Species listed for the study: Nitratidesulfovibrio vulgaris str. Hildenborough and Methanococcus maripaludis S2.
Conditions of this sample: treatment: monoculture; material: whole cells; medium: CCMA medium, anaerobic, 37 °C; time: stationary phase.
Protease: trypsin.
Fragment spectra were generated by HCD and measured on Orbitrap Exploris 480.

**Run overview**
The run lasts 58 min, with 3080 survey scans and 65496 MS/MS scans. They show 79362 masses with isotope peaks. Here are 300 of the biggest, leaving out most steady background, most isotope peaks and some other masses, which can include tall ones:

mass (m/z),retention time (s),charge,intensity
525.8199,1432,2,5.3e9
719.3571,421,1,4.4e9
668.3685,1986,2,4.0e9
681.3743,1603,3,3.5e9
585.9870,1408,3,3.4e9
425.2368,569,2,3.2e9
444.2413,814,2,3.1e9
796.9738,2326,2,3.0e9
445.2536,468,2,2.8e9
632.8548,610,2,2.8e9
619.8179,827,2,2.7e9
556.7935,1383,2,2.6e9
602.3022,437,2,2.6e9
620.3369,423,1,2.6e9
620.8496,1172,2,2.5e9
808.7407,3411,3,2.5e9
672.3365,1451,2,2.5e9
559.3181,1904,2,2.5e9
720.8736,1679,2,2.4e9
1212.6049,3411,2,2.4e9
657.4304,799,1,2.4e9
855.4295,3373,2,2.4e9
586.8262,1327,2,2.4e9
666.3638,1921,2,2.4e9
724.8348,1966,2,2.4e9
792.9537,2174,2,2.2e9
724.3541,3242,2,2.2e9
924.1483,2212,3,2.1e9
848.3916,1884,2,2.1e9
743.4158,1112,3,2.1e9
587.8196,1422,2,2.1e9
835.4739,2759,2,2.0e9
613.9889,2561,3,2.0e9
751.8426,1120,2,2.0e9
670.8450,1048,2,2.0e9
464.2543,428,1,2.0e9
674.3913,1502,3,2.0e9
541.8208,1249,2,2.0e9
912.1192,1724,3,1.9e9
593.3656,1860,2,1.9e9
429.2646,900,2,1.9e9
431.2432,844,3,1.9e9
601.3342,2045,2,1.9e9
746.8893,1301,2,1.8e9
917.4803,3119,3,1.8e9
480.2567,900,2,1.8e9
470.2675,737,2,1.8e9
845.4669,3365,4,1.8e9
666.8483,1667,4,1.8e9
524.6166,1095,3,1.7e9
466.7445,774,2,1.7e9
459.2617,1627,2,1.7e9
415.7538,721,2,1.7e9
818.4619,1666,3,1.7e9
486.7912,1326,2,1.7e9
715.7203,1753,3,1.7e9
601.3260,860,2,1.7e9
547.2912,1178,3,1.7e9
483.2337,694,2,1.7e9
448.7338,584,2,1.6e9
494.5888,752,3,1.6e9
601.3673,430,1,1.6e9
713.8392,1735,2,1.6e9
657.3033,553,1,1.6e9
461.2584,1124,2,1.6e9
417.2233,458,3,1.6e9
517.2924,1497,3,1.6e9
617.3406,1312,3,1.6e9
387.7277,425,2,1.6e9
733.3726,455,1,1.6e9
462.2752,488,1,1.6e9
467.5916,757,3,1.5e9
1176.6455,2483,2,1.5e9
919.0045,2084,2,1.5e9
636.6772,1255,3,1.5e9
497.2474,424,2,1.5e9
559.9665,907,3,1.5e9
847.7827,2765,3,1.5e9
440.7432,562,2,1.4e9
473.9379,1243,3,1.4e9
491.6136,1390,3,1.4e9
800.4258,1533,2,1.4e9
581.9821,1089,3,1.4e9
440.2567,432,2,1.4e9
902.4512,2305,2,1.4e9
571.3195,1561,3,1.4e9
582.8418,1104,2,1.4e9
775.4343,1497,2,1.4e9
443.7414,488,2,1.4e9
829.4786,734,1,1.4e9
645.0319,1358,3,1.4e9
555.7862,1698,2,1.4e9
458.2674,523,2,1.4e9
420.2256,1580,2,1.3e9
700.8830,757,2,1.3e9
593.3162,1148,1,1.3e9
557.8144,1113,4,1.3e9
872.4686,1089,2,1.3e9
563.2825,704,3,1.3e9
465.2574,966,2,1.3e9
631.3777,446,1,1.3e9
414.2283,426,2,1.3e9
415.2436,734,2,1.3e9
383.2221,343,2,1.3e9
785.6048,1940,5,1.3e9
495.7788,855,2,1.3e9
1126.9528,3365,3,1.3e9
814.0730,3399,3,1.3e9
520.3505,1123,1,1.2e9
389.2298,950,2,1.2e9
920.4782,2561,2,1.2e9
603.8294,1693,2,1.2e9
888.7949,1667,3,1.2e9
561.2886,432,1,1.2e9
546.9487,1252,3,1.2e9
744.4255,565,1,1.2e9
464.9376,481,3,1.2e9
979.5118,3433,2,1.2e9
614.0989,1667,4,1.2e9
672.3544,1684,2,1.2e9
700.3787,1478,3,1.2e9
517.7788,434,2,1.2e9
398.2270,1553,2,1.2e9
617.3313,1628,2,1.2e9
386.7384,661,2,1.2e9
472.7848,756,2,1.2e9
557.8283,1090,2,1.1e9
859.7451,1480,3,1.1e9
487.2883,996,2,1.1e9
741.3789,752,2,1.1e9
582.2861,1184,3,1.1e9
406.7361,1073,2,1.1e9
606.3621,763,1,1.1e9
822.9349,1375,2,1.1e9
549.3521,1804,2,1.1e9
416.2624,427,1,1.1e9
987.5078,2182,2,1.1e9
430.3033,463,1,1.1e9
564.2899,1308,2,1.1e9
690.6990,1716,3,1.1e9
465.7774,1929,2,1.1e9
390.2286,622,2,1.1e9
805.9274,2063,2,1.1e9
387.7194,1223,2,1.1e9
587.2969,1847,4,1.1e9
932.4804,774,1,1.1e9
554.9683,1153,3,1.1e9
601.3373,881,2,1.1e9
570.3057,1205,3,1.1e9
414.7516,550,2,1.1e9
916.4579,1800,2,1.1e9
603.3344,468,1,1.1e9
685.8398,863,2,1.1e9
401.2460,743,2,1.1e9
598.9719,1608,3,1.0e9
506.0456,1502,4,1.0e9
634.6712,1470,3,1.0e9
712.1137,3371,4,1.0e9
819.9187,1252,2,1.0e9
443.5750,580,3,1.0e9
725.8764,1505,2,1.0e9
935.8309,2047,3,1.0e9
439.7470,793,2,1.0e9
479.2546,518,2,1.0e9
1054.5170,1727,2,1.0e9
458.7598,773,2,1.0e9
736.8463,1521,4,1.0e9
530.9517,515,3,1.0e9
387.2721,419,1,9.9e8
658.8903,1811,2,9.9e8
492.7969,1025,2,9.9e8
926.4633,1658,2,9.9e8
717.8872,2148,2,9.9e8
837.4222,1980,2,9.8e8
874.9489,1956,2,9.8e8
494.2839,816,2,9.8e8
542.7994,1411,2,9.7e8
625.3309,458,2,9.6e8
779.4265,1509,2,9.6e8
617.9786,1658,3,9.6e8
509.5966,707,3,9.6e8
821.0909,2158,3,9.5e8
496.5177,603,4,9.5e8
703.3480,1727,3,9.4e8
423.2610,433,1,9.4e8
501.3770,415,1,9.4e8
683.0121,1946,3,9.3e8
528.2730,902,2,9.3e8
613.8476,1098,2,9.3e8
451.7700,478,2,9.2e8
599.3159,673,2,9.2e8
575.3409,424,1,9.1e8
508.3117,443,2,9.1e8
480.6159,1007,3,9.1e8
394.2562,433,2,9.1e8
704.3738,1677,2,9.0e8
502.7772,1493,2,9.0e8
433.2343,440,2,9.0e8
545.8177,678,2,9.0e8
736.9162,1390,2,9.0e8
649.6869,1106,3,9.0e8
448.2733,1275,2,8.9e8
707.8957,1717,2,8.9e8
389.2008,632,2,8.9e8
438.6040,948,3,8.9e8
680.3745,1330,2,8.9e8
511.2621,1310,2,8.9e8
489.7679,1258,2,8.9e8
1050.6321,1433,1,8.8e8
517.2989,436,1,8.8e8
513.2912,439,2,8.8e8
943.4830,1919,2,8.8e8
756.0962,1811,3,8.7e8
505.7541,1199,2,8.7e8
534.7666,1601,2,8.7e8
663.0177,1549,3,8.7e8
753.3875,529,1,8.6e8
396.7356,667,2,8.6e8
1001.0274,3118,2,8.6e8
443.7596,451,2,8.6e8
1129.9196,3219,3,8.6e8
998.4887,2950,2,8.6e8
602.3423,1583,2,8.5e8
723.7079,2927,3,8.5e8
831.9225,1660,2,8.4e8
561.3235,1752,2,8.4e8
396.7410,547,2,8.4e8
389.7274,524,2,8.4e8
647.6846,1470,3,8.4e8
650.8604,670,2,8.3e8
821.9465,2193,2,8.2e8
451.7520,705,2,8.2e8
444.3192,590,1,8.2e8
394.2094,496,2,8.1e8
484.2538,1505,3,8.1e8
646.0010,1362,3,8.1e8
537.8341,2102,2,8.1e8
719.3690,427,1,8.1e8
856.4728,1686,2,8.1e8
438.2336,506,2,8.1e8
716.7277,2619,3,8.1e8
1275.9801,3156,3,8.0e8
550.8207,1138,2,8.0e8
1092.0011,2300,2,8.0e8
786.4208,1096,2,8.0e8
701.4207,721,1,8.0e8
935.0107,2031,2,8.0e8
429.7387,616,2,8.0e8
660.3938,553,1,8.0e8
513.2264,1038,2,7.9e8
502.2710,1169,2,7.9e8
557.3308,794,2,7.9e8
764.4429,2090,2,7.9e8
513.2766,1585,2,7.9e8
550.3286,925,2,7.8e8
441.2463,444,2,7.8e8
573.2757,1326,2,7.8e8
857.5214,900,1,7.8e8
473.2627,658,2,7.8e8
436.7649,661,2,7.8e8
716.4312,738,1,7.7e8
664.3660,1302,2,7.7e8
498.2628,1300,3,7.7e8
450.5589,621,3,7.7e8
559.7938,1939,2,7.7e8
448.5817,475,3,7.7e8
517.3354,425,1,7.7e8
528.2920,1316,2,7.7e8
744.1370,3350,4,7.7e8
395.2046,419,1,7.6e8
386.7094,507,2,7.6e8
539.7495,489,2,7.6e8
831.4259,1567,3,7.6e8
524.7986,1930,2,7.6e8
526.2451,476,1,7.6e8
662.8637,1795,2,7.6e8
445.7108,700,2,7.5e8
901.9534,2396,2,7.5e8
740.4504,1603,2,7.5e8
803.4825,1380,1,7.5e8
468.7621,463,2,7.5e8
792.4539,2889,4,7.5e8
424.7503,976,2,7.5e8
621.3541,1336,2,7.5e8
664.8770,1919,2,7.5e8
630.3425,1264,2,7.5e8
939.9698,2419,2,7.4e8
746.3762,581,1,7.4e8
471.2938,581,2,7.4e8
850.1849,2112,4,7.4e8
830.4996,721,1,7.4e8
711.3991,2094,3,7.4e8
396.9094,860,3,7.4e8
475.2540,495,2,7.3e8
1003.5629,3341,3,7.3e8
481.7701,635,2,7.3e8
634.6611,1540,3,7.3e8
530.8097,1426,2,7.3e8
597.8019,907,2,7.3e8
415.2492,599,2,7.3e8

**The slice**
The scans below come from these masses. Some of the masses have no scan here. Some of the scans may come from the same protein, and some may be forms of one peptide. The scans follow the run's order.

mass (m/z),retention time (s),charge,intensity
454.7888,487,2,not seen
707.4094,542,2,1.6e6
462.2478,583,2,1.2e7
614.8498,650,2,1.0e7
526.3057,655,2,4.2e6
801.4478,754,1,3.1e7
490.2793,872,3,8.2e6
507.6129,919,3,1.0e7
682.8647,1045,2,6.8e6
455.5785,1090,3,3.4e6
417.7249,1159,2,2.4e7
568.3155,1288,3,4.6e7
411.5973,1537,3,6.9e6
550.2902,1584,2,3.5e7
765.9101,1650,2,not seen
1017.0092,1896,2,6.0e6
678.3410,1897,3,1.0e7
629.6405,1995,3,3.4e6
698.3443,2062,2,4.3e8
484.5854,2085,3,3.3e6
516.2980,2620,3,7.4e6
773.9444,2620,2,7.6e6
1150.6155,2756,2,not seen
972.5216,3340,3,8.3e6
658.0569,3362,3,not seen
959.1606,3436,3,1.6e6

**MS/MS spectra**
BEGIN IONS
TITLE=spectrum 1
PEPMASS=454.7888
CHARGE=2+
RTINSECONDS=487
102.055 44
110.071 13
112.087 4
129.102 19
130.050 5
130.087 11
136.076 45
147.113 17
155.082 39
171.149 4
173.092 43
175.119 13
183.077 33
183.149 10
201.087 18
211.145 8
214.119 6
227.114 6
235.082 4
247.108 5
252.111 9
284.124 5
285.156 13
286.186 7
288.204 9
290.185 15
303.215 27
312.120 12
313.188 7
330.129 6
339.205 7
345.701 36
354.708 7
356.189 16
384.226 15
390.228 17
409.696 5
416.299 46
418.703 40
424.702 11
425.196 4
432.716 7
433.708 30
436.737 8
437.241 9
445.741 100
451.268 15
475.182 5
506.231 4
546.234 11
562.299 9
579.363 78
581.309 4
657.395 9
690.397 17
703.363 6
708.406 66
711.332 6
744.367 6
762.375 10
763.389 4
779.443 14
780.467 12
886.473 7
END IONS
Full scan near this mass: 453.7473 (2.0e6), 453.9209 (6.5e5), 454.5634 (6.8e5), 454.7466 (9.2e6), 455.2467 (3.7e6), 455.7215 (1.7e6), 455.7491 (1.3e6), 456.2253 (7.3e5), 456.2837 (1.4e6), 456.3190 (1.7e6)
Candidate sequences: not identified

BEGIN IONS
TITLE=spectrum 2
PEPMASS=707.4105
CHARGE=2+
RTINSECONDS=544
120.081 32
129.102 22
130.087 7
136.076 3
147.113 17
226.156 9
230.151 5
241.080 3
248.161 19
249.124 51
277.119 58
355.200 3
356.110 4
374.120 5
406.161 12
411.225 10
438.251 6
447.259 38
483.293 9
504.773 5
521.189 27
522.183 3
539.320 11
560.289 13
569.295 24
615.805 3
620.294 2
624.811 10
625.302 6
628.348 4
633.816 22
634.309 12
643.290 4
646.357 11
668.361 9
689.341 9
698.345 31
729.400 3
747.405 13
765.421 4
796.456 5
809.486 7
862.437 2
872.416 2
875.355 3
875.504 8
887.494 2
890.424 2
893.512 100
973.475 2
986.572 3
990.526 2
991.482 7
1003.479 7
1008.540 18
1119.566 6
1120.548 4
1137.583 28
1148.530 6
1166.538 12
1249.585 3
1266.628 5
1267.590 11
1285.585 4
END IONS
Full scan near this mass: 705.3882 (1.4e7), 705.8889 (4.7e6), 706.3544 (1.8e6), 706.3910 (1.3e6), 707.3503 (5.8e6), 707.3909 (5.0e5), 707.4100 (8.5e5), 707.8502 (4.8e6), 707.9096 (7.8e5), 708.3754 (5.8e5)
Candidate sequences:
  GKEIVDKNIQAAK | 0.85
From: 2-oxoglutarate synthase subunit KorA (MMP0306, Q6M0G5)
Ion assignments:
129.10: y1-H2O
130.09: y1-NH3
147.11: y1
411.23: b4-NH3
887.49: y8
986.57: y9
Apparently also in the isolation window: FEEDPKEKYTK/2 at m/z 707.35, with y2 248.16, b2 277.12, b3 406.16, b4 521.19, y4 539.32, y5 668.36, y6 796.46, y7 893.51, b8 1003.48, y8 1008.54, y9 1137.58, b9 1166.54, y10 1266.63, b10 1267.59

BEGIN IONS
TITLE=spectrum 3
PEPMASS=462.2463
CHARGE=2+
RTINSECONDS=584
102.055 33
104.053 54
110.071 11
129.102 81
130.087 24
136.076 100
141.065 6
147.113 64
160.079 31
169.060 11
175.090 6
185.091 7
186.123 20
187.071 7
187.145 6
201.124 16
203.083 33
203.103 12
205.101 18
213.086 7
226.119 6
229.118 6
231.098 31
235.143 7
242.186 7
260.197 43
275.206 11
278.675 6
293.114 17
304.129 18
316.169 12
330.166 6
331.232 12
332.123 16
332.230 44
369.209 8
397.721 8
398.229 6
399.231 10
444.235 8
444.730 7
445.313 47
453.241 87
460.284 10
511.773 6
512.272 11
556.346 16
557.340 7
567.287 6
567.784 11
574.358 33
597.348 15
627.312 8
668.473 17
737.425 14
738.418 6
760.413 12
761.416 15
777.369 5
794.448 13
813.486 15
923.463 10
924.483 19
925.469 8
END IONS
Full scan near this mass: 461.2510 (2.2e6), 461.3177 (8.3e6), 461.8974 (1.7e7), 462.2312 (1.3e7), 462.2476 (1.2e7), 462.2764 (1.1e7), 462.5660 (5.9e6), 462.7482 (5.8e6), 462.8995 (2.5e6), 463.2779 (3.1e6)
Candidate sequences:
  EGYELGKK | 0.99
From: 2-oxoglutarate synthase subunit KorA (MMP0306, Q6M0G5)
Ion assignments:
102.06: a1
129.10: y1-H2O
130.09: y1-NH3
136.08: Imm-Y
147.11: y1
169.06: b2-H2O
186.12: internal GK
187.07: b2
275.21: y2
278.68: y5-H2O²⁺
293.11: internal YE
332.12: b3-H2O
332.23: y3
369.21: y6²⁺
397.72: y7²⁺
445.31: y4
453.24: p-H2O²⁺
556.35: y5-H2O
557.34: y5-NH3
574.36: y5
737.43: y6
777.37: b7
794.45: y7

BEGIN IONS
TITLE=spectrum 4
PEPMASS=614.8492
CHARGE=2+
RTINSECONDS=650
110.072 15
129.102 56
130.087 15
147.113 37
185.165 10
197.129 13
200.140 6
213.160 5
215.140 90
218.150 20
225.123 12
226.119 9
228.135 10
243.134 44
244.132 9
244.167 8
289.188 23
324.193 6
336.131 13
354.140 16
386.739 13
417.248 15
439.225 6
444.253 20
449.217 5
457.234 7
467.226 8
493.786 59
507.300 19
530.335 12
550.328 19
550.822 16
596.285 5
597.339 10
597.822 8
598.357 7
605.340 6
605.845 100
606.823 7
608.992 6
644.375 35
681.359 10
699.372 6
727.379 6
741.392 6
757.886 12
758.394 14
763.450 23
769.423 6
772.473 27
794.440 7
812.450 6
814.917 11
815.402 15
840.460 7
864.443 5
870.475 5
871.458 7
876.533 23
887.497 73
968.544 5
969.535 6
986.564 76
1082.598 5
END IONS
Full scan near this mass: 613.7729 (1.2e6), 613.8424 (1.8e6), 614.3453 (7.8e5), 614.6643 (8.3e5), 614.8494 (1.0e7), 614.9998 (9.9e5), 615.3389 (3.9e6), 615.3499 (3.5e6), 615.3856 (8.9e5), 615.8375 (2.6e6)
Relative to scan 2, the neutral mass is about 185.12 Da lighter. Shared peaks include scan 2's y1, y8 and y9.
Candidate sequences:
  EIVDKNIQAAK | 0.99
From: 2-oxoglutarate synthase subunit KorA (MMP0306, Q6M0G5)
Ion assignments:
129.10: y1-H2O
130.09: y1-NH3
147.11: y1
185.17: internal IV-CO
200.14: y2-H2O
213.16: internal IV
215.14: a2
218.15: y2
225.12: b2-H2O
228.14: internal NI
243.13: b2
244.13: internal DK
289.19: y3
324.19: b3-H2O
386.74: y7²⁺
417.25: y4
439.23: b4-H2O
444.25: y8²⁺
457.23: b4
493.79: y9²⁺
530.34: y5
550.33: y10²⁺
605.85: p-H2O²⁺
644.38: y6
681.36: b6-H2O
699.37: b6
772.47: y7
794.44: b7-H2O
812.45: b7
870.48: y8-NH3
887.50: y8
968.54: y9-H2O
969.54: y9-NH3
986.56: y9
1082.60: b10
Apparently also in the isolation window: ESHLFLNNKK/2 at m/z 615.34, with b3 354.14, b4 467.23, b6 727.38, y6 763.45, y7 876.53

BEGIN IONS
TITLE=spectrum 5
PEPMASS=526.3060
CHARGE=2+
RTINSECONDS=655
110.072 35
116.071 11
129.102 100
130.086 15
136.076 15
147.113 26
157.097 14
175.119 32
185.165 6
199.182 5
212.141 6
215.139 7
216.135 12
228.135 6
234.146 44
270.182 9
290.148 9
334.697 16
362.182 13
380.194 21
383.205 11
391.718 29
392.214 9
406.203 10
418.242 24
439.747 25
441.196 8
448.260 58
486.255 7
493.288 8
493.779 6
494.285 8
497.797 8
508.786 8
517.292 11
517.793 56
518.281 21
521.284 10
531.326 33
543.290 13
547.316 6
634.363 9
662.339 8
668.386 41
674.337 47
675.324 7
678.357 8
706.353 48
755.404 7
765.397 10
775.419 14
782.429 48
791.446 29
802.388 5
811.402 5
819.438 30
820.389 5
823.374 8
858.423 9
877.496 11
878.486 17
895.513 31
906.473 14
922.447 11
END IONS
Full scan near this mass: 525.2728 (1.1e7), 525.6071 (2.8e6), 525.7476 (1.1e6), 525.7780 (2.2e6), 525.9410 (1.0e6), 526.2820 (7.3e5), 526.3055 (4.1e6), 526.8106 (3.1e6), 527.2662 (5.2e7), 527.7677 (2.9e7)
Candidate sequences:
  GVLNHLKDR | 0.99
From: 2-oxoglutarate synthase subunit KorA (MMP0306, Q6M0G5)
Ion assignments:
110.07: Imm-H
129.10: a2
157.10: b2
175.12: y1
228.14: internal LN
270.18: b3
290.15: y2
334.70: y5²⁺
383.21: y6-NH3²⁺
391.72: y6²⁺
418.24: y3
439.75: y7-NH3²⁺
448.26: y7²⁺
493.29: a5
497.80: y8²⁺
517.79: p-NH3²⁺
521.28: b5
531.33: y4
634.36: b6
668.39: y5
765.40: y6-NH3
782.43: y6
877.50: b8
878.49: y7-NH3
895.51: y7
Apparently also in the isolation window: REVTGYISK/2 at m/z 526.79, with y1 147.11, y2 234.15, b5 543.29, b6 706.35, b7 819.44, b8 906.47

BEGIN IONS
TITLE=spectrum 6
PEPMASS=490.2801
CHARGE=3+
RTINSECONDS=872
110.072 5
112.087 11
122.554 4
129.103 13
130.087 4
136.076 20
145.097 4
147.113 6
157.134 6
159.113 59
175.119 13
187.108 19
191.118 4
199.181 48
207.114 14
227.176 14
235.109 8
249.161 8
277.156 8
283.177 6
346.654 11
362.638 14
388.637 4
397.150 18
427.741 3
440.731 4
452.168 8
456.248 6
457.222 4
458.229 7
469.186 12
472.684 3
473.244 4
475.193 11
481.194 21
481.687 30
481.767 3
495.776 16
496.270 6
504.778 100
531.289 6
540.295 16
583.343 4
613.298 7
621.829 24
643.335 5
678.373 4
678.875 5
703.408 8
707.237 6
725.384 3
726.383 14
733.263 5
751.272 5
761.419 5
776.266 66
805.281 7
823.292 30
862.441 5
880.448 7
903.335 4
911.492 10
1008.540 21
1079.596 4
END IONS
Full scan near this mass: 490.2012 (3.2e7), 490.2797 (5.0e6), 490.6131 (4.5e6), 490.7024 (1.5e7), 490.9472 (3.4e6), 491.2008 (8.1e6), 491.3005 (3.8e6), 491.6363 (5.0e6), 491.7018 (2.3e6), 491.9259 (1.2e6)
Candidate sequences:
  IIYAPGKIEEAHK | 0.99
From: 2-oxoglutarate synthase subunit KorA (MMP0306, Q6M0G5)
Ion assignments:
110.07: Imm-H
129.10: y1-H2O
130.09: y1-NH3
136.08: Imm-Y
147.11: y1
199.18: a2
207.11: internal YA-CO
227.18: b2
235.11: internal YA
249.16: internal IY-CO
277.16: internal IY
283.18: internal PGK
427.74: y7²⁺
456.25: y8²⁺
495.78: y9-H2O²⁺
496.27: y9-NH3²⁺
504.78: y9²⁺
531.29: y10-H2O²⁺
540.30: y10²⁺
613.30: y5
621.83: y11²⁺
678.37: y12²⁺
678.88: y12²⁺ M+1
726.38: y6
911.49: y8
1008.54: y9
1079.60: y10

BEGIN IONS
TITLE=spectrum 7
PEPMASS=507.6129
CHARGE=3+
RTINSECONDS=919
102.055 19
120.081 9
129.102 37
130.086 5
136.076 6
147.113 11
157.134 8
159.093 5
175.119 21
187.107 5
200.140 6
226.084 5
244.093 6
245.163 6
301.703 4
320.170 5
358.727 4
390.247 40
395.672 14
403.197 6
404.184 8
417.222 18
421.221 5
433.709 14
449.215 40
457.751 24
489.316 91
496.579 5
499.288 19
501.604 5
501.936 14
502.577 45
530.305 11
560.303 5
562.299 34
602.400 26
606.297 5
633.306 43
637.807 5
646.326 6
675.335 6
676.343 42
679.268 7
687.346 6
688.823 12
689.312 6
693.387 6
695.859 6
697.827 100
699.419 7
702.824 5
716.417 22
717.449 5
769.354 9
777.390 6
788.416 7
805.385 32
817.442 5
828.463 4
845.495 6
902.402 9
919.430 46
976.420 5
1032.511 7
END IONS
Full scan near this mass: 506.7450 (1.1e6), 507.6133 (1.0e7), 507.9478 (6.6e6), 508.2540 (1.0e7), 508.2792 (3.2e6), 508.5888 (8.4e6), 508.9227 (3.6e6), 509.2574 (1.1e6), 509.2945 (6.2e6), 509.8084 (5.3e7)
Candidate sequences:
  RYEINENIVSKR | 0.50
  RYELNENIVSKR | 0.50
These differ only by I and L, which have the same mass.
From: 2-oxoglutarate synthase subunit KorA (MMP0306, Q6M0G5)
Ion assignments (top candidate):
102.06: Imm-E
136.08: Imm-Y
175.12: y1
187.11: internal VS
226.08: internal NE-H2O
244.09: internal NE
245.16: y4²⁺
301.70: y5²⁺
320.17: b2
358.73: y6²⁺
390.25: y3
403.20: b6²⁺
421.22: a3
449.22: b3
489.32: y4
501.60: p-H2O³⁺
501.94: p-NH3³⁺
562.30: b4
602.40: y5
676.34: b5
699.42: y6-NH3
777.39: a6
805.39: b6
828.46: y7-NH3
902.40: b7-NH3
919.43: b7
1032.51: b8

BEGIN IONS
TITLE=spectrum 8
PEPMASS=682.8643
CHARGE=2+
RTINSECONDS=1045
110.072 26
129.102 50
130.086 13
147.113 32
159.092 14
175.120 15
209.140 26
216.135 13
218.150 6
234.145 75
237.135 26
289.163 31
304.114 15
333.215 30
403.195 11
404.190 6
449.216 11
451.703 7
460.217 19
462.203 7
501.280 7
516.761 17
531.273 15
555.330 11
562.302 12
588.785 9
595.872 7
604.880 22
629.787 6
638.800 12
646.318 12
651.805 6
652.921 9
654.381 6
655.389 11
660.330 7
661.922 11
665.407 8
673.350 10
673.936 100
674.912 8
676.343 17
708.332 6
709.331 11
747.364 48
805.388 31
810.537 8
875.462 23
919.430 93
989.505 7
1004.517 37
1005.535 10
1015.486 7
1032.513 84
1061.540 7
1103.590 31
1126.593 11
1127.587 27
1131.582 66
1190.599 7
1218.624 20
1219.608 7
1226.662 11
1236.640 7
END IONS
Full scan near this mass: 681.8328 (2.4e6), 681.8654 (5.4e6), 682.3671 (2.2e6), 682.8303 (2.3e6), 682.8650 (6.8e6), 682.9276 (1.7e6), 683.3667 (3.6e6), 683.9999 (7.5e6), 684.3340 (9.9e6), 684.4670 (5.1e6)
Candidate sequences:
  RYEINENIVSK | 0.50
  RYELNENIVSK | 0.50
These differ only by I and L, which have the same mass.
From: 2-oxoglutarate synthase subunit KorA (MMP0306, Q6M0G5)
Ion assignments (top candidate):
129.10: y1-H2O
130.09: y1-NH3
147.11: y1
216.14: y2-H2O
234.15: y2
333.22: y3
403.20: b6²⁺
449.22: b3
451.70: b7-NH3²⁺
460.22: b7²⁺
516.76: b8²⁺
562.30: b4
676.34: b5
805.39: b6
919.43: b7
1004.52: a8
1015.49: b8-NH3
1032.51: b8
1103.59: a9
1131.58: b9
1190.60: y10-H2O
1218.62: b10

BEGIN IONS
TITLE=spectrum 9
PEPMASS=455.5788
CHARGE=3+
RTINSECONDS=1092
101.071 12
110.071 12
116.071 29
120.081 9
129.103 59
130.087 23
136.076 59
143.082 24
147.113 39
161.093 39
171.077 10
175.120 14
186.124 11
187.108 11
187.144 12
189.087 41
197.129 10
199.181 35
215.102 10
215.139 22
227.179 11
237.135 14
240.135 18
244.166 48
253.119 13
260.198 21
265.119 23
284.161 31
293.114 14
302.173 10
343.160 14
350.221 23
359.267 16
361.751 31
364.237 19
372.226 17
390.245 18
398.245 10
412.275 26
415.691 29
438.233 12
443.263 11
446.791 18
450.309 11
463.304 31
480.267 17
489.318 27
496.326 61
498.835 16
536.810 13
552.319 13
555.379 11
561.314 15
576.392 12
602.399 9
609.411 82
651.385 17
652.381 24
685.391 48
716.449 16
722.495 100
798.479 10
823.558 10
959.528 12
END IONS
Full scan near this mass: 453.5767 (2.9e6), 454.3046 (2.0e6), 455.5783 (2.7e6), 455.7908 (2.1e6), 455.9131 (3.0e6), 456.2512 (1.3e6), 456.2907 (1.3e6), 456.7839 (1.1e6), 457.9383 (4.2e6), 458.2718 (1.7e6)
Candidate sequences:
  YEINENIVSKR | 0.45
  YELNENIVSKR | 0.45
These differ only by I and L, which have the same mass.
From: 2-oxoglutarate synthase subunit KorA (MMP0306, Q6M0G5)
Ion assignments (top candidate):
136.08: Imm-Y
175.12: y1
265.12: a2
293.11: b2
390.25: y3
480.27: y8²⁺
489.32: y4
536.81: y9²⁺
602.40: y5
716.45: y6
959.53: y8

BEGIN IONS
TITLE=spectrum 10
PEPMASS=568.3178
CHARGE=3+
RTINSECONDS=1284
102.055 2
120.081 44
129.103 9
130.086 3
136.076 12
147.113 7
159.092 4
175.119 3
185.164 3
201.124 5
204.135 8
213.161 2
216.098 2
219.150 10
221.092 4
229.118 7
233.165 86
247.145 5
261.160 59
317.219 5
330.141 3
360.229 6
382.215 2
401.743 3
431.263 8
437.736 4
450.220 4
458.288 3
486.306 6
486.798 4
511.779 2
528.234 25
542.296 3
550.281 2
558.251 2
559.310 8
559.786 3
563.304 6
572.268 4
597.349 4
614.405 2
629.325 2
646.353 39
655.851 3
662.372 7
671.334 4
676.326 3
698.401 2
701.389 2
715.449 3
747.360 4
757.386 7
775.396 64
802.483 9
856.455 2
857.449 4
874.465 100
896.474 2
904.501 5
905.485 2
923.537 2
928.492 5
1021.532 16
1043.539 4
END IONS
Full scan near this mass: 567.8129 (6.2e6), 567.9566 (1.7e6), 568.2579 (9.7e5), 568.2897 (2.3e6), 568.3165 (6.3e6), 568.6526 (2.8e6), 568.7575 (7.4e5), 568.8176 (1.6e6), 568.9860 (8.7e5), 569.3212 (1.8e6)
Candidate sequences:
  VRGGINTTEIVISSEK | 0.90
From: 2-oxoglutarate synthase subunit KorA (MMP0306, Q6M0G5)
Ion assignments:
102.06: Imm-E
120.08: b2-NH3²⁺
129.10: y1-H2O
130.09: y1-NH3
147.11: y1
450.22: y4
563.30: y5
597.35: b6
662.37: y6
698.40: b7
904.50: y8
928.49: b9
Apparently also in the isolation window: LFVESQNLGK/2 at m/z 567.81, with y2 204.14, b2 261.16, y3 317.22, b3 360.23, y4 431.26, y6 646.35, y7 775.40, y8 874.47, y9 1021.53

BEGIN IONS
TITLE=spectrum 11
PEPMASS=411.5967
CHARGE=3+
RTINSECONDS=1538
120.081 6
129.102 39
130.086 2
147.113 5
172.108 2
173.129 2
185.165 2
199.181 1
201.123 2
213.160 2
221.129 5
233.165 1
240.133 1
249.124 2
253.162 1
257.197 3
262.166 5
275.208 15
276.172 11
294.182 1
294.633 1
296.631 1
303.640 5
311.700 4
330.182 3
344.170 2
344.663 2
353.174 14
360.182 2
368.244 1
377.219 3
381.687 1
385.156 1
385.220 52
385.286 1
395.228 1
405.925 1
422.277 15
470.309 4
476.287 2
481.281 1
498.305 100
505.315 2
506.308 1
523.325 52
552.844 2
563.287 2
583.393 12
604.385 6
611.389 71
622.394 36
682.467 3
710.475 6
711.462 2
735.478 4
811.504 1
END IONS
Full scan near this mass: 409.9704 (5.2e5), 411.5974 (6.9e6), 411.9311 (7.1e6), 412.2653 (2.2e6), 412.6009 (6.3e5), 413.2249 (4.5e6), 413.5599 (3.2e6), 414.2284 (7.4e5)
Candidate sequences:
  RIDLLVTFKK | 0.50
  RLDLLVTFKK | 0.50
These differ only by I and L, which have the same mass.
From: 2-oxoglutarate synthase subunit KorA (MMP0306, Q6M0G5)
Ion assignments (top candidate):
120.08: Imm-F
129.10: y1-H2O
130.09: y1-NH3
147.11: y1
173.13: internal VT-CO
185.17: internal LV-CO
201.12: internal VT
213.16: internal LV
221.13: internal TF-CO
249.12: internal TF
257.20: y2-H2O
262.17: y4²⁺
275.21: y2
276.17: internal FK
311.70: y5²⁺
368.24: y6²⁺
377.22: internal TFK
385.22: b3
405.93: p-NH3³⁺
422.28: y3
470.31: a4
476.29: internal VTFK
481.28: b4-NH3
498.31: b4
505.32: y4-H2O
523.33: y4
583.39: a5
604.39: y5-H2O
611.39: b5
622.39: y5
735.48: y6
811.50: b7

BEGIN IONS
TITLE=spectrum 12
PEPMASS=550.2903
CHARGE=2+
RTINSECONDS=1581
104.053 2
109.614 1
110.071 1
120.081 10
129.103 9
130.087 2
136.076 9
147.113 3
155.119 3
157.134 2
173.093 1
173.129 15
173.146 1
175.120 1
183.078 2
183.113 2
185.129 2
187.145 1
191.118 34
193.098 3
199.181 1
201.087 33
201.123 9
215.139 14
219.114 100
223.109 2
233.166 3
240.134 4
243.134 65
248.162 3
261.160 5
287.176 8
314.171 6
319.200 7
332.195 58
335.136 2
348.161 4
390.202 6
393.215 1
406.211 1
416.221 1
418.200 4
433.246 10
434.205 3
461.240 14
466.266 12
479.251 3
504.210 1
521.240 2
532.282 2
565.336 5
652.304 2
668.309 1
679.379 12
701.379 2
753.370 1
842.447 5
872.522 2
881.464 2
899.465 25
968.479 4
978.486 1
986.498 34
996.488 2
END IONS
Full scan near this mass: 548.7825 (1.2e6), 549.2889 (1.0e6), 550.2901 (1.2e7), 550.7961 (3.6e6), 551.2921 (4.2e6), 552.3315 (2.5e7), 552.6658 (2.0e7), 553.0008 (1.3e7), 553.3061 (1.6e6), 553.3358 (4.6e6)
Candidate sequences:
  LSGYNVFATK | 0.90
From: 2-oxoglutarate synthase subunit KorA (MMP0306, Q6M0G5)
Ion assignments:
120.08: Imm-F
129.10: y1-H2O
130.09: y1-NH3
136.08: Imm-Y
147.11: y1
173.13: a2
183.11: b2-H2O
201.12: b2
240.13: b3-H2O
248.16: y2
319.20: y3
335.14: internal GYN
434.21: internal GYNV
466.27: y4
565.34: y5
679.38: y6
842.45: y7
881.46: y8-H2O
899.47: y8
968.48: y9-H2O
986.50: y9

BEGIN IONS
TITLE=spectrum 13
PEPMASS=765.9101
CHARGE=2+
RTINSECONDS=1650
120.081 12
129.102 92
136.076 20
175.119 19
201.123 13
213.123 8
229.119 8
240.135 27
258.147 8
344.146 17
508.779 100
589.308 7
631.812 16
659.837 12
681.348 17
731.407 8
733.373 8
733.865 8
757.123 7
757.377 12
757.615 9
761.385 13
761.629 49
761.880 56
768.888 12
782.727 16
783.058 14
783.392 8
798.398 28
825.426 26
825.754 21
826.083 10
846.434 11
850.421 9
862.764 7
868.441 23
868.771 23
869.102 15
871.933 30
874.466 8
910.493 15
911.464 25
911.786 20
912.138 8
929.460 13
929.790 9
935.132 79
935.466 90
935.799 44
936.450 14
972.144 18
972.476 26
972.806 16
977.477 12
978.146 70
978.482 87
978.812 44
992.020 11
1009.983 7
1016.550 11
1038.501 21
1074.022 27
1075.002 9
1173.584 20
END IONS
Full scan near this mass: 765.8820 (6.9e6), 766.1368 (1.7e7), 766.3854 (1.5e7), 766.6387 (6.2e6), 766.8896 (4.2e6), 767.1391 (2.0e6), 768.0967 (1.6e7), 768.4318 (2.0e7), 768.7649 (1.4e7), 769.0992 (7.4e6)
Candidate sequences:
  DLDLSLNIEKNEK | 0.90
From: 2-oxoglutarate synthase subunit KorA (MMP0306, Q6M0G5)
Ion assignments:
129.10: y1-H2O
201.12: a2
229.12: b2
258.15: y2-H2O
344.15: b3
757.38: p-NH3²⁺
874.47: y7

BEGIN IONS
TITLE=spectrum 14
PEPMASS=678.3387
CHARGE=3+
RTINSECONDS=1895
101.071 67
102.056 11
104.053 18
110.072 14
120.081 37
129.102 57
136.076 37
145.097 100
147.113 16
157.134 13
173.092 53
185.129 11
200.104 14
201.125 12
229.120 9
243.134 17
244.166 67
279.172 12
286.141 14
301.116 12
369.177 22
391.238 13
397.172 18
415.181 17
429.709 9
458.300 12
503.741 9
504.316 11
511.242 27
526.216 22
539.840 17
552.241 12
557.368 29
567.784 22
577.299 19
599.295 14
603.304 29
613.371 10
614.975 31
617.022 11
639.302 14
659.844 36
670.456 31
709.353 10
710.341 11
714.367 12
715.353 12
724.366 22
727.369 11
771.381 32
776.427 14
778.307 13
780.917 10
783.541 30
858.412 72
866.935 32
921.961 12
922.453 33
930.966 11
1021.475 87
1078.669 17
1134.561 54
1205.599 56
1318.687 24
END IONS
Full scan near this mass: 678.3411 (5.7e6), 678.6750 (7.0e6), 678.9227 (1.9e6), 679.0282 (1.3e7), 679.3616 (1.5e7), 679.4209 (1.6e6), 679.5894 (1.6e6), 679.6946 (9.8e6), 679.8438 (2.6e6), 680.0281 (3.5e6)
Candidate sequences:
  TAQGDLELALYSGHGEFPK | 0.99
From: 2-oxoglutarate synthase subunit KorA (MMP0306, Q6M0G5)
Ion assignments:
101.07: Imm-Q
102.06: Imm-E
110.07: Imm-H
120.08: Imm-F
129.10: y1-H2O
136.08: Imm-Y
145.10: a2
147.11: y1
157.13: internal LA-CO
173.09: b2
185.13: internal LA
200.10: internal AQ
201.13: internal DL-CO
229.12: internal DL
243.13: internal LE
244.17: y2
286.14: internal GDL
301.12: internal QGD
391.24: y3
415.18: internal GDLE
429.71: y8²⁺
511.24: y9²⁺
567.78: y10²⁺
577.30: y5
603.30: y11²⁺
659.84: y12²⁺
724.37: y13²⁺
771.38: y7
780.92: y14²⁺
858.41: y8
866.94: y16²⁺
921.96: y17-H2O²⁺
922.45: y17-NH3²⁺
930.97: y17²⁺
1021.48: y9
1134.56: y10
1205.60: y11
1318.69: y12

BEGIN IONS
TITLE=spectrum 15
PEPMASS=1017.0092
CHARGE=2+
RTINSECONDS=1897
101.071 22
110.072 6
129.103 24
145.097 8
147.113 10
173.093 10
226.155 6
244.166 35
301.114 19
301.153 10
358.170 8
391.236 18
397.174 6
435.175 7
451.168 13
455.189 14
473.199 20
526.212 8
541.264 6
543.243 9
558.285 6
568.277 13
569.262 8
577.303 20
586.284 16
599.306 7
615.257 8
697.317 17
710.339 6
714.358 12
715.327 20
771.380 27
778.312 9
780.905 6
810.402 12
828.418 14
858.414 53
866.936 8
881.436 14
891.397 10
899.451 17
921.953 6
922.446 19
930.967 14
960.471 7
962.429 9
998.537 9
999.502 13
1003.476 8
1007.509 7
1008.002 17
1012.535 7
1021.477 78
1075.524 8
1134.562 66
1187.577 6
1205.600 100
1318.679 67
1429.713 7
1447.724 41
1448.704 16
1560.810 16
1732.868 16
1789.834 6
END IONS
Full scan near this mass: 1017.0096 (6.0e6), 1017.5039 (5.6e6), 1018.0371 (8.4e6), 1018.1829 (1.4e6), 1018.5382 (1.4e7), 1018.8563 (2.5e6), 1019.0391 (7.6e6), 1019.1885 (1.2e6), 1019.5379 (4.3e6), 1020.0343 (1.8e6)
The same neutral mass as scan 14, in a different charge state and at about the same time. Shared peaks include that scan's y8, y9, y10, y11, y12, y14²⁺, y16²⁺ and y17²⁺.
Candidate sequences:
  TAQGDLELALYSGHGEFPK | 0.99
From: 2-oxoglutarate synthase subunit KorA (MMP0306, Q6M0G5)
Ion assignments:
101.07: Imm-Q
110.07: Imm-H
129.10: y1-H2O
145.10: a2
147.11: y1
173.09: b2
226.16: y2-H2O
244.17: y2
301.11: internal QGD
301.15: b3
358.17: b4
391.24: y3
455.19: b5-H2O
473.20: b5
568.28: b6-H2O
569.26: b6-NH3
577.30: y5
586.28: b6
697.32: b7-H2O
714.36: y6
715.33: b7
771.38: y7
780.91: y14²⁺
810.40: b8-H2O
828.42: b8
858.41: y8
866.94: y16²⁺
881.44: b9-H2O
899.45: b9
921.95: y17-H2O²⁺
922.45: y17-NH3²⁺
930.97: y17²⁺
1003.48: y9-H2O
1008.00: p-H2O²⁺
1012.54: b10
1021.48: y9
1134.56: y10
1187.58: y11-H2O
1205.60: y11
1318.68: y12
1429.71: y13-H2O
1447.72: y13
1560.81: y14
1732.87: y16
1789.83: b17

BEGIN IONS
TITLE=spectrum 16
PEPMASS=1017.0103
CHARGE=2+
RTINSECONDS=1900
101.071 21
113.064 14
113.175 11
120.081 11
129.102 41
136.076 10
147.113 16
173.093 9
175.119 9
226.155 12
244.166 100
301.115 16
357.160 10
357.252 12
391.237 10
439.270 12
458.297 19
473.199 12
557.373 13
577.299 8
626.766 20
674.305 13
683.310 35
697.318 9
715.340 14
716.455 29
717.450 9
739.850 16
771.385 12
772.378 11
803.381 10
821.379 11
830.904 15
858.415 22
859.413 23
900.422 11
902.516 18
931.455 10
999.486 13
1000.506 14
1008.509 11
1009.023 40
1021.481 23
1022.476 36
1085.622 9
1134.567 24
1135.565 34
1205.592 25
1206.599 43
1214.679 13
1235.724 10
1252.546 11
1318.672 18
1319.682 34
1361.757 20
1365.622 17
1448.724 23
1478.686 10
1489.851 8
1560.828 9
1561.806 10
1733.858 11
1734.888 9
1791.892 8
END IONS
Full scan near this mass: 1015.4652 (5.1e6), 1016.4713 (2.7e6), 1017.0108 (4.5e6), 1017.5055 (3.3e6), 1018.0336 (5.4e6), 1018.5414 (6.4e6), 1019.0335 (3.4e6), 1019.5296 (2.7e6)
Same precursor as scan 15 and at about the same time. The peaks in common include that scan's y5, y7, y8, y9, y10, y11, y12 and y14.
Candidate sequences:
  TAQGDLELALYSGHGEFPK | 0.99
From: 2-oxoglutarate synthase subunit KorA (MMP0306, Q6M0G5)
Ion assignments:
101.07: Imm-Q
120.08: Imm-F
129.10: y1-H2O
136.08: Imm-Y
147.11: y1
173.09: b2
226.16: y2-H2O
244.17: y2
301.12: internal QGD
391.24: y3
473.20: b5
577.30: y5
697.32: b7-H2O
771.39: y7
772.38: y14-NH3²⁺
858.42: y8
859.41: y8 M+1
1008.51: p-NH3²⁺
1021.48: y9
1134.57: y10
1205.59: y11
1318.67: y12
1560.83: y14

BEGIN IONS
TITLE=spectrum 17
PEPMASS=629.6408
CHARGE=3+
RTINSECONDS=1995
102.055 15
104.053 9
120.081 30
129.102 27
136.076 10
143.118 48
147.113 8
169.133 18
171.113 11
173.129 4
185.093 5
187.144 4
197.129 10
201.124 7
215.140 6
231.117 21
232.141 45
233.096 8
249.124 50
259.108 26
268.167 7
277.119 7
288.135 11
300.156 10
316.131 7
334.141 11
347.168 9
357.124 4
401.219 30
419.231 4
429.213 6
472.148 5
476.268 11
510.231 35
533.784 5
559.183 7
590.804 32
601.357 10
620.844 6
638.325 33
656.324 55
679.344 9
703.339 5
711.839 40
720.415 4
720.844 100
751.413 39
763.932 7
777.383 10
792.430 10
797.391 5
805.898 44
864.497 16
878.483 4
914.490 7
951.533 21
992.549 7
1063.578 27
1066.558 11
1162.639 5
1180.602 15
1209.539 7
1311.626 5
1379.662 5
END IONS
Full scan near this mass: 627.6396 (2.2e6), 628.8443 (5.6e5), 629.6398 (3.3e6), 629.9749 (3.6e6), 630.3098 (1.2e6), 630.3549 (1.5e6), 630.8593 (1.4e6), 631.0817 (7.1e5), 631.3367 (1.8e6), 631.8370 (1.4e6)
Candidate sequences:
  EFGIEMNDSILKYDGR | 0.99
From: 2-oxoglutarate synthase subunit KorA (MMP0306, Q6M0G5)
Ion assignments:
102.06: a1
104.05: Imm-M
120.08: Imm-F
136.08: Imm-Y
143.12: internal GI-CO
171.11: internal GI
173.13: internal SI-CO
201.12: internal SI
232.14: y2
249.12: a2
259.11: b2-H2O
277.12: b2
300.16: internal GIE
316.13: b3-H2O
334.14: b3
347.17: y3
429.21: b4-H2O
476.27: y8²⁺
510.23: y4
533.78: y9²⁺
590.80: y10²⁺
638.33: y5
656.32: y11²⁺
711.84: y12-H2O²⁺
720.84: y12²⁺
751.41: y6
777.38: y13²⁺
797.39: y14-NH3²⁺
805.90: y14²⁺
864.50: y7
951.53: y8
1066.56: y9
1180.60: y10
1311.63: y11

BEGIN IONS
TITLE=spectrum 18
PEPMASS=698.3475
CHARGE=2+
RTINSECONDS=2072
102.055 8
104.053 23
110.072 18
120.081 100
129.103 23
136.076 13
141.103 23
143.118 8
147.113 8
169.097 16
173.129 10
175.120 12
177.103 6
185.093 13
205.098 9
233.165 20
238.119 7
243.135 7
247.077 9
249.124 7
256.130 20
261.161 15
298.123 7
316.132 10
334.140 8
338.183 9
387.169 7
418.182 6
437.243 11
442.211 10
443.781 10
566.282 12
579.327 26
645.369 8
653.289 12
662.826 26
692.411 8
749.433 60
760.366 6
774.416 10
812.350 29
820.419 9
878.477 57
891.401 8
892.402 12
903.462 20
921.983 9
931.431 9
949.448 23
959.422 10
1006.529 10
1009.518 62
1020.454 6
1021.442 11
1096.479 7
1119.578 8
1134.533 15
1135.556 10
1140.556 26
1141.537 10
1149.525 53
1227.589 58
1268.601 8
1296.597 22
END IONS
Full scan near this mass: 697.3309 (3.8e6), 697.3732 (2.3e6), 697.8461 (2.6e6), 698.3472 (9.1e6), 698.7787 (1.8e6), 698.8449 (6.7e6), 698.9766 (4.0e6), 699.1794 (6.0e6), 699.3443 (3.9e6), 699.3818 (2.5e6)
Candidate sequences:
  EFGIEMNDSILK | 0.60
From: 2-oxoglutarate synthase subunit KorA (MMP0306, Q6M0G5), if the peptide is right
Ion assignments:
102.06: a1
104.05: Imm-M
120.08: Imm-F
129.10: y1-H2O
147.11: y1
249.12: a2
316.13: b3-H2O
334.14: b3
820.42: y7
949.45: y8
1119.58: y10

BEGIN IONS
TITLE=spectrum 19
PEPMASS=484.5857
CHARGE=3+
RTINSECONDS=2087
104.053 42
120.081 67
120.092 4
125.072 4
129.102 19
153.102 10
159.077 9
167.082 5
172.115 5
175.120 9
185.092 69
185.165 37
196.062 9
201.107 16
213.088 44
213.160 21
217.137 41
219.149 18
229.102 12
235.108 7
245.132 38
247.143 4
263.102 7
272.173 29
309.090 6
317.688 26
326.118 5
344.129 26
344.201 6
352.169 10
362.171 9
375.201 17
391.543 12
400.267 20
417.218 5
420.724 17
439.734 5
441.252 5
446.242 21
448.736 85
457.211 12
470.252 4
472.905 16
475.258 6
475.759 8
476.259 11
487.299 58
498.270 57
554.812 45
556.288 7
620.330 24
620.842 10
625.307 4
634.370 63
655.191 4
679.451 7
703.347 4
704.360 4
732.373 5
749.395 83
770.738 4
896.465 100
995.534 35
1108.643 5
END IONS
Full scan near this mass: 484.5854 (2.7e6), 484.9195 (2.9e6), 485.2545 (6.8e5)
Candidate sequences: no peptide assigned

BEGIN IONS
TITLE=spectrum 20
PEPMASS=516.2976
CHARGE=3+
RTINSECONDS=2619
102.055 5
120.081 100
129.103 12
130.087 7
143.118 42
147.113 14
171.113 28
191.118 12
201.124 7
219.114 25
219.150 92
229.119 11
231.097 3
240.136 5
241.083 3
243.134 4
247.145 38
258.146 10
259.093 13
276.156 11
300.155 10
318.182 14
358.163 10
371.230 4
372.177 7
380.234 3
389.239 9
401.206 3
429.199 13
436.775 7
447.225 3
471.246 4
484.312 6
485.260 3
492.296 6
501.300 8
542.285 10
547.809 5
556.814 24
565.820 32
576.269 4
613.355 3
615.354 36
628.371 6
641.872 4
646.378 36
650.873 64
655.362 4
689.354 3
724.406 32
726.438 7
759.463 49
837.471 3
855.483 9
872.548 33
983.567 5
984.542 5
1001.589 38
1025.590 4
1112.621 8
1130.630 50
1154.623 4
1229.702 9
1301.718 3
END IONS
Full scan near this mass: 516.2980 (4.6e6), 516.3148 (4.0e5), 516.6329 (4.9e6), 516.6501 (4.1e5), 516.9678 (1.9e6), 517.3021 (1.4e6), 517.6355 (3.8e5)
Candidate sequences:
  VFAVEELIEKIEK | 0.50
  VFAVEEIIEKIEK | 0.50
These differ only by I and L, which have the same mass.
From: 2-oxoglutarate synthase subunit KorA (MMP0306, Q6M0G5)
Ion assignments (top candidate):
102.06: Imm-E
120.08: Imm-F
129.10: y1-H2O
130.09: y1-NH3
143.12: internal AV-CO
147.11: y1
171.11: internal AV
191.12: internal FA-CO
201.12: internal VE-CO
219.11: internal FA
219.15: a2
229.12: internal VE
231.10: internal EE-CO
241.08: internal EE-H2O
243.13: internal EL
247.15: b2
258.15: y2-H2O
259.09: internal EE
276.16: y2
300.16: internal AVE
318.18: b3
358.16: internal VEE
371.23: y3-H2O
372.18: internal EEL
380.23: y6²⁺
389.24: y3
429.20: internal AVEE
436.78: y7²⁺
447.23: internal FAVE
471.25: internal VEEL
484.31: internal LIEK
485.26: internal EELI
492.30: y8-H2O²⁺
501.30: y8²⁺
556.81: y9-H2O²⁺
565.82: y9²⁺
615.35: y10²⁺
628.37: y5-H2O
641.87: y11-H2O²⁺
646.38: y5
650.87: y11²⁺
724.41: y12²⁺
759.46: y6
872.55: y7
1001.59: y8
1112.62: y9-H2O
1130.63: y9
1229.70: y10

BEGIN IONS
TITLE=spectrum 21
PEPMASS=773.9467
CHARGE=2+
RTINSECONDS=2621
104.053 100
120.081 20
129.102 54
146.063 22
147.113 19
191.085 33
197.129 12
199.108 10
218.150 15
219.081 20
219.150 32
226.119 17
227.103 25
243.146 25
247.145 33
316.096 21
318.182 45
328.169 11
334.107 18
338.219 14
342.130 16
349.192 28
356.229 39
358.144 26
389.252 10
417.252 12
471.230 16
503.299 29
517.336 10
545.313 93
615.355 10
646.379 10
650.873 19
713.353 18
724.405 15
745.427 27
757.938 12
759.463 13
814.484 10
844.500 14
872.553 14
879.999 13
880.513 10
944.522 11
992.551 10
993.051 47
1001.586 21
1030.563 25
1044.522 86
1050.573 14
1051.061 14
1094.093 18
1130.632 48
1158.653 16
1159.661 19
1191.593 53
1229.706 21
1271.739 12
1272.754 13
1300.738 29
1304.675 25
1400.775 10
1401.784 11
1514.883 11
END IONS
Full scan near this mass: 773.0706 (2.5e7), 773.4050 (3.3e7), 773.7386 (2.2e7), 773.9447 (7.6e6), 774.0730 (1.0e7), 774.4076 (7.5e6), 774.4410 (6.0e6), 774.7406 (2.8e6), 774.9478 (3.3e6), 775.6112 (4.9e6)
Candidate sequences:
  VFAVEELIEKIEK | 0.50
  VFAVEEIIEKIEK | 0.50
These differ only by I and L, which have the same mass.
From: 2-oxoglutarate synthase subunit KorA (MMP0306, Q6M0G5)
Ion assignments (top candidate):
120.08: Imm-F
129.10: y1-H2O
147.11: y1
219.15: a2
247.15: b2
318.18: b3
417.25: b4
517.34: y4
615.36: y10²⁺
646.38: y5
650.87: y11²⁺
724.41: y12²⁺
759.46: y6
872.55: y7
1001.59: y8
1130.63: y9
1158.65: b10
1159.66: b10 M+1
1229.71: y10
1271.74: b11
1272.75: b11 M+1
1300.74: y11
1400.78: b12
1401.78: b12 M+1
Apparently also in the isolation window: MSDPEMILEIKDAVSIPVMAK/3 at m/z 773.07, with y2 218.15, b2 219.08, b3 334.11, y3 349.19, y5 545.31, y7 745.43, y8 844.50, y10 1030.56

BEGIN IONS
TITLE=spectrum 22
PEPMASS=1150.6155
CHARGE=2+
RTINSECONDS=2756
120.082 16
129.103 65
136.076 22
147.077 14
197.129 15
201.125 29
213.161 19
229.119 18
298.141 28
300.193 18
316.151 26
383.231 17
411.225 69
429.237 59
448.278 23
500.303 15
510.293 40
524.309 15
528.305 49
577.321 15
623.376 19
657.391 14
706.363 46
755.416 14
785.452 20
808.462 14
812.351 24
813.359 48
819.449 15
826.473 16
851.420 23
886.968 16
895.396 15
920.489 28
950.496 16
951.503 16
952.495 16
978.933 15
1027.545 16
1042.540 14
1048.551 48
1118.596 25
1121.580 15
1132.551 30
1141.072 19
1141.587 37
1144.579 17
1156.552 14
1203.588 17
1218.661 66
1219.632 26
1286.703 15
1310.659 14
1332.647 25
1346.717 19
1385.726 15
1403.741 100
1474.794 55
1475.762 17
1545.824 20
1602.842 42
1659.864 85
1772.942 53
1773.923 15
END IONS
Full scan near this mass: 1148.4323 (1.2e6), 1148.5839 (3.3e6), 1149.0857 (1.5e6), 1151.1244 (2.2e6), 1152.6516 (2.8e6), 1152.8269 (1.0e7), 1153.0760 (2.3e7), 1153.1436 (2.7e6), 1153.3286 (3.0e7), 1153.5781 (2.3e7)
Candidate sequences:
  EVSIVLGGAAGQGIQTIEESLTK | 0.90
From: 2-oxoglutarate synthase subunit KorA (MMP0306, Q6M0G5)
Ion assignments:
129.10: y1-H2O
201.13: a2
213.16: internal IV
229.12: b2
298.14: b3-H2O
300.19: internal VSI
316.15: b3
411.23: b4-H2O
429.24: b4
448.28: y4
510.29: b5-H2O
528.31: b5
577.32: y5
623.38: b6-H2O
706.36: y6
808.46: b9-H2O
819.45: y7
826.47: b9
886.97: y18²⁺
920.49: y8
1048.55: y9
1218.66: y11
1346.72: y12
1385.73: y13-H2O
1403.74: y13
1474.79: y14
1545.82: y15
1602.84: y16
1659.86: y17
1772.94: y18

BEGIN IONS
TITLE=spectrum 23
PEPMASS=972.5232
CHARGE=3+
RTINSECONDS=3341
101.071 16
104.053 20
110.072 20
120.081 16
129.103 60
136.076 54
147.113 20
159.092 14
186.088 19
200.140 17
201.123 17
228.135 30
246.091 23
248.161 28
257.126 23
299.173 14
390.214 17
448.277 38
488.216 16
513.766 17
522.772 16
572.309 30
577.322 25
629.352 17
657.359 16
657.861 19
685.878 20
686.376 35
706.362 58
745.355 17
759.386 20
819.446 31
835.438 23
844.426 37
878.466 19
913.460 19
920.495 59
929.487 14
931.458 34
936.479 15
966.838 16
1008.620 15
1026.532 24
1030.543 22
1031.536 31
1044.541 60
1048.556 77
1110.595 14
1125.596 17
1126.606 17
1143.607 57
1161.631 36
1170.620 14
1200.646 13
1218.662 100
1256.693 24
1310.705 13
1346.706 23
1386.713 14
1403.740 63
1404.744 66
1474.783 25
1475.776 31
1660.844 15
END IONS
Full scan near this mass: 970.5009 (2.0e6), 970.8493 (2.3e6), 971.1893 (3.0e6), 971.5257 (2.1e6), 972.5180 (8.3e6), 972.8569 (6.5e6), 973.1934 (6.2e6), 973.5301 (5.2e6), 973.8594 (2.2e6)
Relative to scan 22, the neutral mass is about 615.33 Da heavier. Shared peaks include that scan's y6, y7, y8, y9, y11, y12, y13 and y14.
Candidate sequences:
  MNLEKEVSIVLGGAAGQGIQTIEESLTK | 0.99
From: 2-oxoglutarate synthase subunit KorA (MMP0306, Q6M0G5)
Ion assignments:
101.07: Imm-Q
104.05: Imm-M
129.10: y1-H2O
147.11: y1
186.09: internal GQ
200.14: internal NL-CO
201.12: internal SI
228.14: internal NL
246.09: b2
248.16: y2
257.13: internal AGQ
299.17: internal QGI
448.28: y4
488.22: b4
513.77: b9-H2O²⁺
522.77: b9²⁺
572.31: b10²⁺
577.32: y5
657.36: b12²⁺
657.86: b12²⁺ M+1
685.88: b13²⁺
706.36: y6
745.36: b6
819.45: y7
844.43: b7
878.47: y18-NH3²⁺
920.50: y8
931.46: b8
966.84: p-NH3³⁺
1026.53: b9-H2O
1030.54: y9-H2O
1031.54: y9-NH3
1044.54: b9
1048.56: y9
1125.60: b10-H2O
1126.61: b10-H2O M+1
1143.61: b10
1161.63: y10
1200.65: y11-H2O
1218.66: y11
1256.69: b11
1346.71: y12
1386.71: y13-NH3
1403.74: y13
1404.74: y13 M+1
1474.78: y14
1475.78: y14 M+1

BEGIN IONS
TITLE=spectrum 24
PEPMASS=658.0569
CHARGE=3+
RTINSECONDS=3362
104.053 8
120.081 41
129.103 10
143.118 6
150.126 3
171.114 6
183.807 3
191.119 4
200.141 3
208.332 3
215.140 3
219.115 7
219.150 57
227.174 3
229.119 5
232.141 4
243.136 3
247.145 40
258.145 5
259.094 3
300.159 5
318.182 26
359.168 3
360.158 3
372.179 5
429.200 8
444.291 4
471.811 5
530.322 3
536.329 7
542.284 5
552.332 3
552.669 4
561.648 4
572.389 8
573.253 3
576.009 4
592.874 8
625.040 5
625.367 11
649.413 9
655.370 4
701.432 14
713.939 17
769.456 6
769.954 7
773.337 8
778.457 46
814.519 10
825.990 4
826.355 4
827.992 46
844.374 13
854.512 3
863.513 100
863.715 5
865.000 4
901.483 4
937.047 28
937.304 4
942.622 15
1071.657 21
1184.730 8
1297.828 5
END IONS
Candidate sequences:
  VFAVEELIEKIEKVLRG | 0.99
From: 2-oxoglutarate synthase subunit KorA (MMP0306, Q6M0G5)
Ion assignments:
120.08: Imm-F
143.12: internal AV-CO
171.11: internal AV
191.12: internal FA-CO
215.14: internal EL-CO
219.12: internal FA
219.15: a2
227.17: internal LI
229.12: internal VE
232.14: y2
243.14: internal EL
247.15: b2
258.15: internal EK
259.09: internal EE
300.16: internal AVE
318.18: b3
372.18: internal EEL
429.20: internal AVEE
444.29: y4
471.81: y8²⁺
536.33: y9²⁺
552.33: y14³⁺
552.67: y14³⁺ M+1
572.39: y5
576.01: y15³⁺
592.87: y10²⁺
649.41: y11²⁺
701.43: y6
713.94: y12²⁺
769.46: y13-H2O²⁺
769.95: y13-NH3²⁺
778.46: y13²⁺
814.52: y7
827.99: y14²⁺
854.51: y15-H2O²⁺
863.51: y15²⁺
937.05: y16²⁺
942.62: y8
1071.66: y9
1184.73: y10
1297.83: y11

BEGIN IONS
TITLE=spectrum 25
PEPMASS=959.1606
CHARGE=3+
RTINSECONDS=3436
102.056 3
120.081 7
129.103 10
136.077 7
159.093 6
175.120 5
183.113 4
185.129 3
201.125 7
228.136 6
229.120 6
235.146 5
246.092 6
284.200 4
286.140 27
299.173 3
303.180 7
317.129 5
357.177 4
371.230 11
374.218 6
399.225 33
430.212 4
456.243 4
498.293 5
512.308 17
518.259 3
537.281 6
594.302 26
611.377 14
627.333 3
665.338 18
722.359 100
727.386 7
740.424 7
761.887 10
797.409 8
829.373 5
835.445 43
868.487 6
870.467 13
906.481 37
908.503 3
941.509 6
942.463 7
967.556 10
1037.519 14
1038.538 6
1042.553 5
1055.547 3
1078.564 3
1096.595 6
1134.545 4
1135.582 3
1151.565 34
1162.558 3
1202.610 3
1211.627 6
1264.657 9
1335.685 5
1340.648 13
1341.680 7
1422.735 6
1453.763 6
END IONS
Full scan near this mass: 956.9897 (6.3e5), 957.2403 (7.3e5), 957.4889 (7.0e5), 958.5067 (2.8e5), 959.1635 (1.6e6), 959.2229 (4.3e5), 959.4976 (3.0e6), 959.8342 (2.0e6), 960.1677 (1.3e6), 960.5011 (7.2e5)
Candidate sequences:
  DLGIIVEQVEDEISAINMAIGAGYAGAR | 0.99
From: 2-oxoglutarate synthase subunit KorA (MMP0306, Q6M0G5)
Ion assignments:
102.06: Imm-E
136.08: Imm-Y
175.12: y1
185.13: internal AI
201.13: a2
228.14: internal QV
229.12: b2
246.09: internal NM
284.20: internal LGI
286.14: b3
299.17: internal AIN
303.18: y3
317.13: internal NMA
357.18: internal VEQ
371.23: a4
374.22: y4
399.23: b4
430.21: internal AINM
512.31: b5
537.28: y5
594.30: y6
611.38: b6
665.34: y7
722.36: y8
740.42: b7
835.45: y9
868.49: b8
906.48: y10
967.56: b9
1037.52: y11
1078.56: b10-H2O
1096.60: b10
1134.55: y12-NH3
1151.57: y12
1211.63: b11
1264.66: y13
1335.69: y14
1340.65: b12
1422.74: y15
1453.76: b13

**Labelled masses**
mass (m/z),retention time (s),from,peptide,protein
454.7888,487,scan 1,no label,-
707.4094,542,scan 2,GKEIVDKNIQAAK,2-oxoglutarate synthase subunit KorA (Q6M0G5)
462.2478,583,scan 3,EGYELGKK,2-oxoglutarate synthase subunit KorA (Q6M0G5)
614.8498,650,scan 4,EIVDKNIQAAK,2-oxoglutarate synthase subunit KorA (Q6M0G5)
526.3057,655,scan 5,GVLNHLKDR,2-oxoglutarate synthase subunit KorA (Q6M0G5)
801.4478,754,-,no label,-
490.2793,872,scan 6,IIYAPGKIEEAHK,2-oxoglutarate synthase subunit KorA (Q6M0G5)
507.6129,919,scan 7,RYEINENIVSKR (I or L uncertain),2-oxoglutarate synthase subunit KorA (Q6M0G5)
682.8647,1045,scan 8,RYEINENIVSK (I or L uncertain),2-oxoglutarate synthase subunit KorA (Q6M0G5)
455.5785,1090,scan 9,YEINENIVSKR (I or L uncertain),2-oxoglutarate synthase subunit KorA (Q6M0G5)
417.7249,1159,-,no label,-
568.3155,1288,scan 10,VRGGINTTEIVISSEK,2-oxoglutarate synthase subunit KorA (Q6M0G5)
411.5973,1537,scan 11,RIDLLVTFKK (I or L uncertain),2-oxoglutarate synthase subunit KorA (Q6M0G5)
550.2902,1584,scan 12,LSGYNVFATK,2-oxoglutarate synthase subunit KorA (Q6M0G5)
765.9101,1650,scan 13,DLDLSLNIEKNEK,2-oxoglutarate synthase subunit KorA (Q6M0G5)
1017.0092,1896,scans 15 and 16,TAQGDLELALYSGHGEFPK,2-oxoglutarate synthase subunit KorA (Q6M0G5)
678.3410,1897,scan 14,TAQGDLELALYSGHGEFPK,2-oxoglutarate synthase subunit KorA (Q6M0G5)
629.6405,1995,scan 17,EFGIEMNDSILKYDGR,2-oxoglutarate synthase subunit KorA (Q6M0G5)
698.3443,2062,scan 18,EFGIEMNDSILK (uncertain),"2-oxoglutarate synthase subunit KorA (Q6M0G5), if the peptide is right"
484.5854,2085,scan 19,no label,-
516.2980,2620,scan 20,VFAVEELIEKIEK (I or L uncertain),2-oxoglutarate synthase subunit KorA (Q6M0G5)
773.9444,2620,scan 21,VFAVEELIEKIEK (I or L uncertain),2-oxoglutarate synthase subunit KorA (Q6M0G5)
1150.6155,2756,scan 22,EVSIVLGGAAGQGIQTIEESLTK,2-oxoglutarate synthase subunit KorA (Q6M0G5)
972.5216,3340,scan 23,MNLEKEVSIVLGGAAGQGIQTIEESLTK,2-oxoglutarate synthase subunit KorA (Q6M0G5)
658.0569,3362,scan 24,VFAVEELIEKIEKVLRG,2-oxoglutarate synthase subunit KorA (Q6M0G5)
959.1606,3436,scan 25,DLGIIVEQVEDEISAINMAIGAGYAGAR,2-oxoglutarate synthase subunit KorA (Q6M0G5)

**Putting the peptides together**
- Scans 2, 3, 4, 5, 6, 7, 8, 9, 10, 11, 12, 13, 14, 15, 16, 17, 20, 21, 22, 23, 24 and 25: 19 peptides of 2-oxoglutarate synthase subunit KorA (MMP0306, Q6M0G5). These scans cover residues 1-28, 32-41, 47-62, 69-87, 160-180, 184-196, 242-269, 314-345, 399-410 and 538-570 of its 570 residues. Scan 18 may belong here too.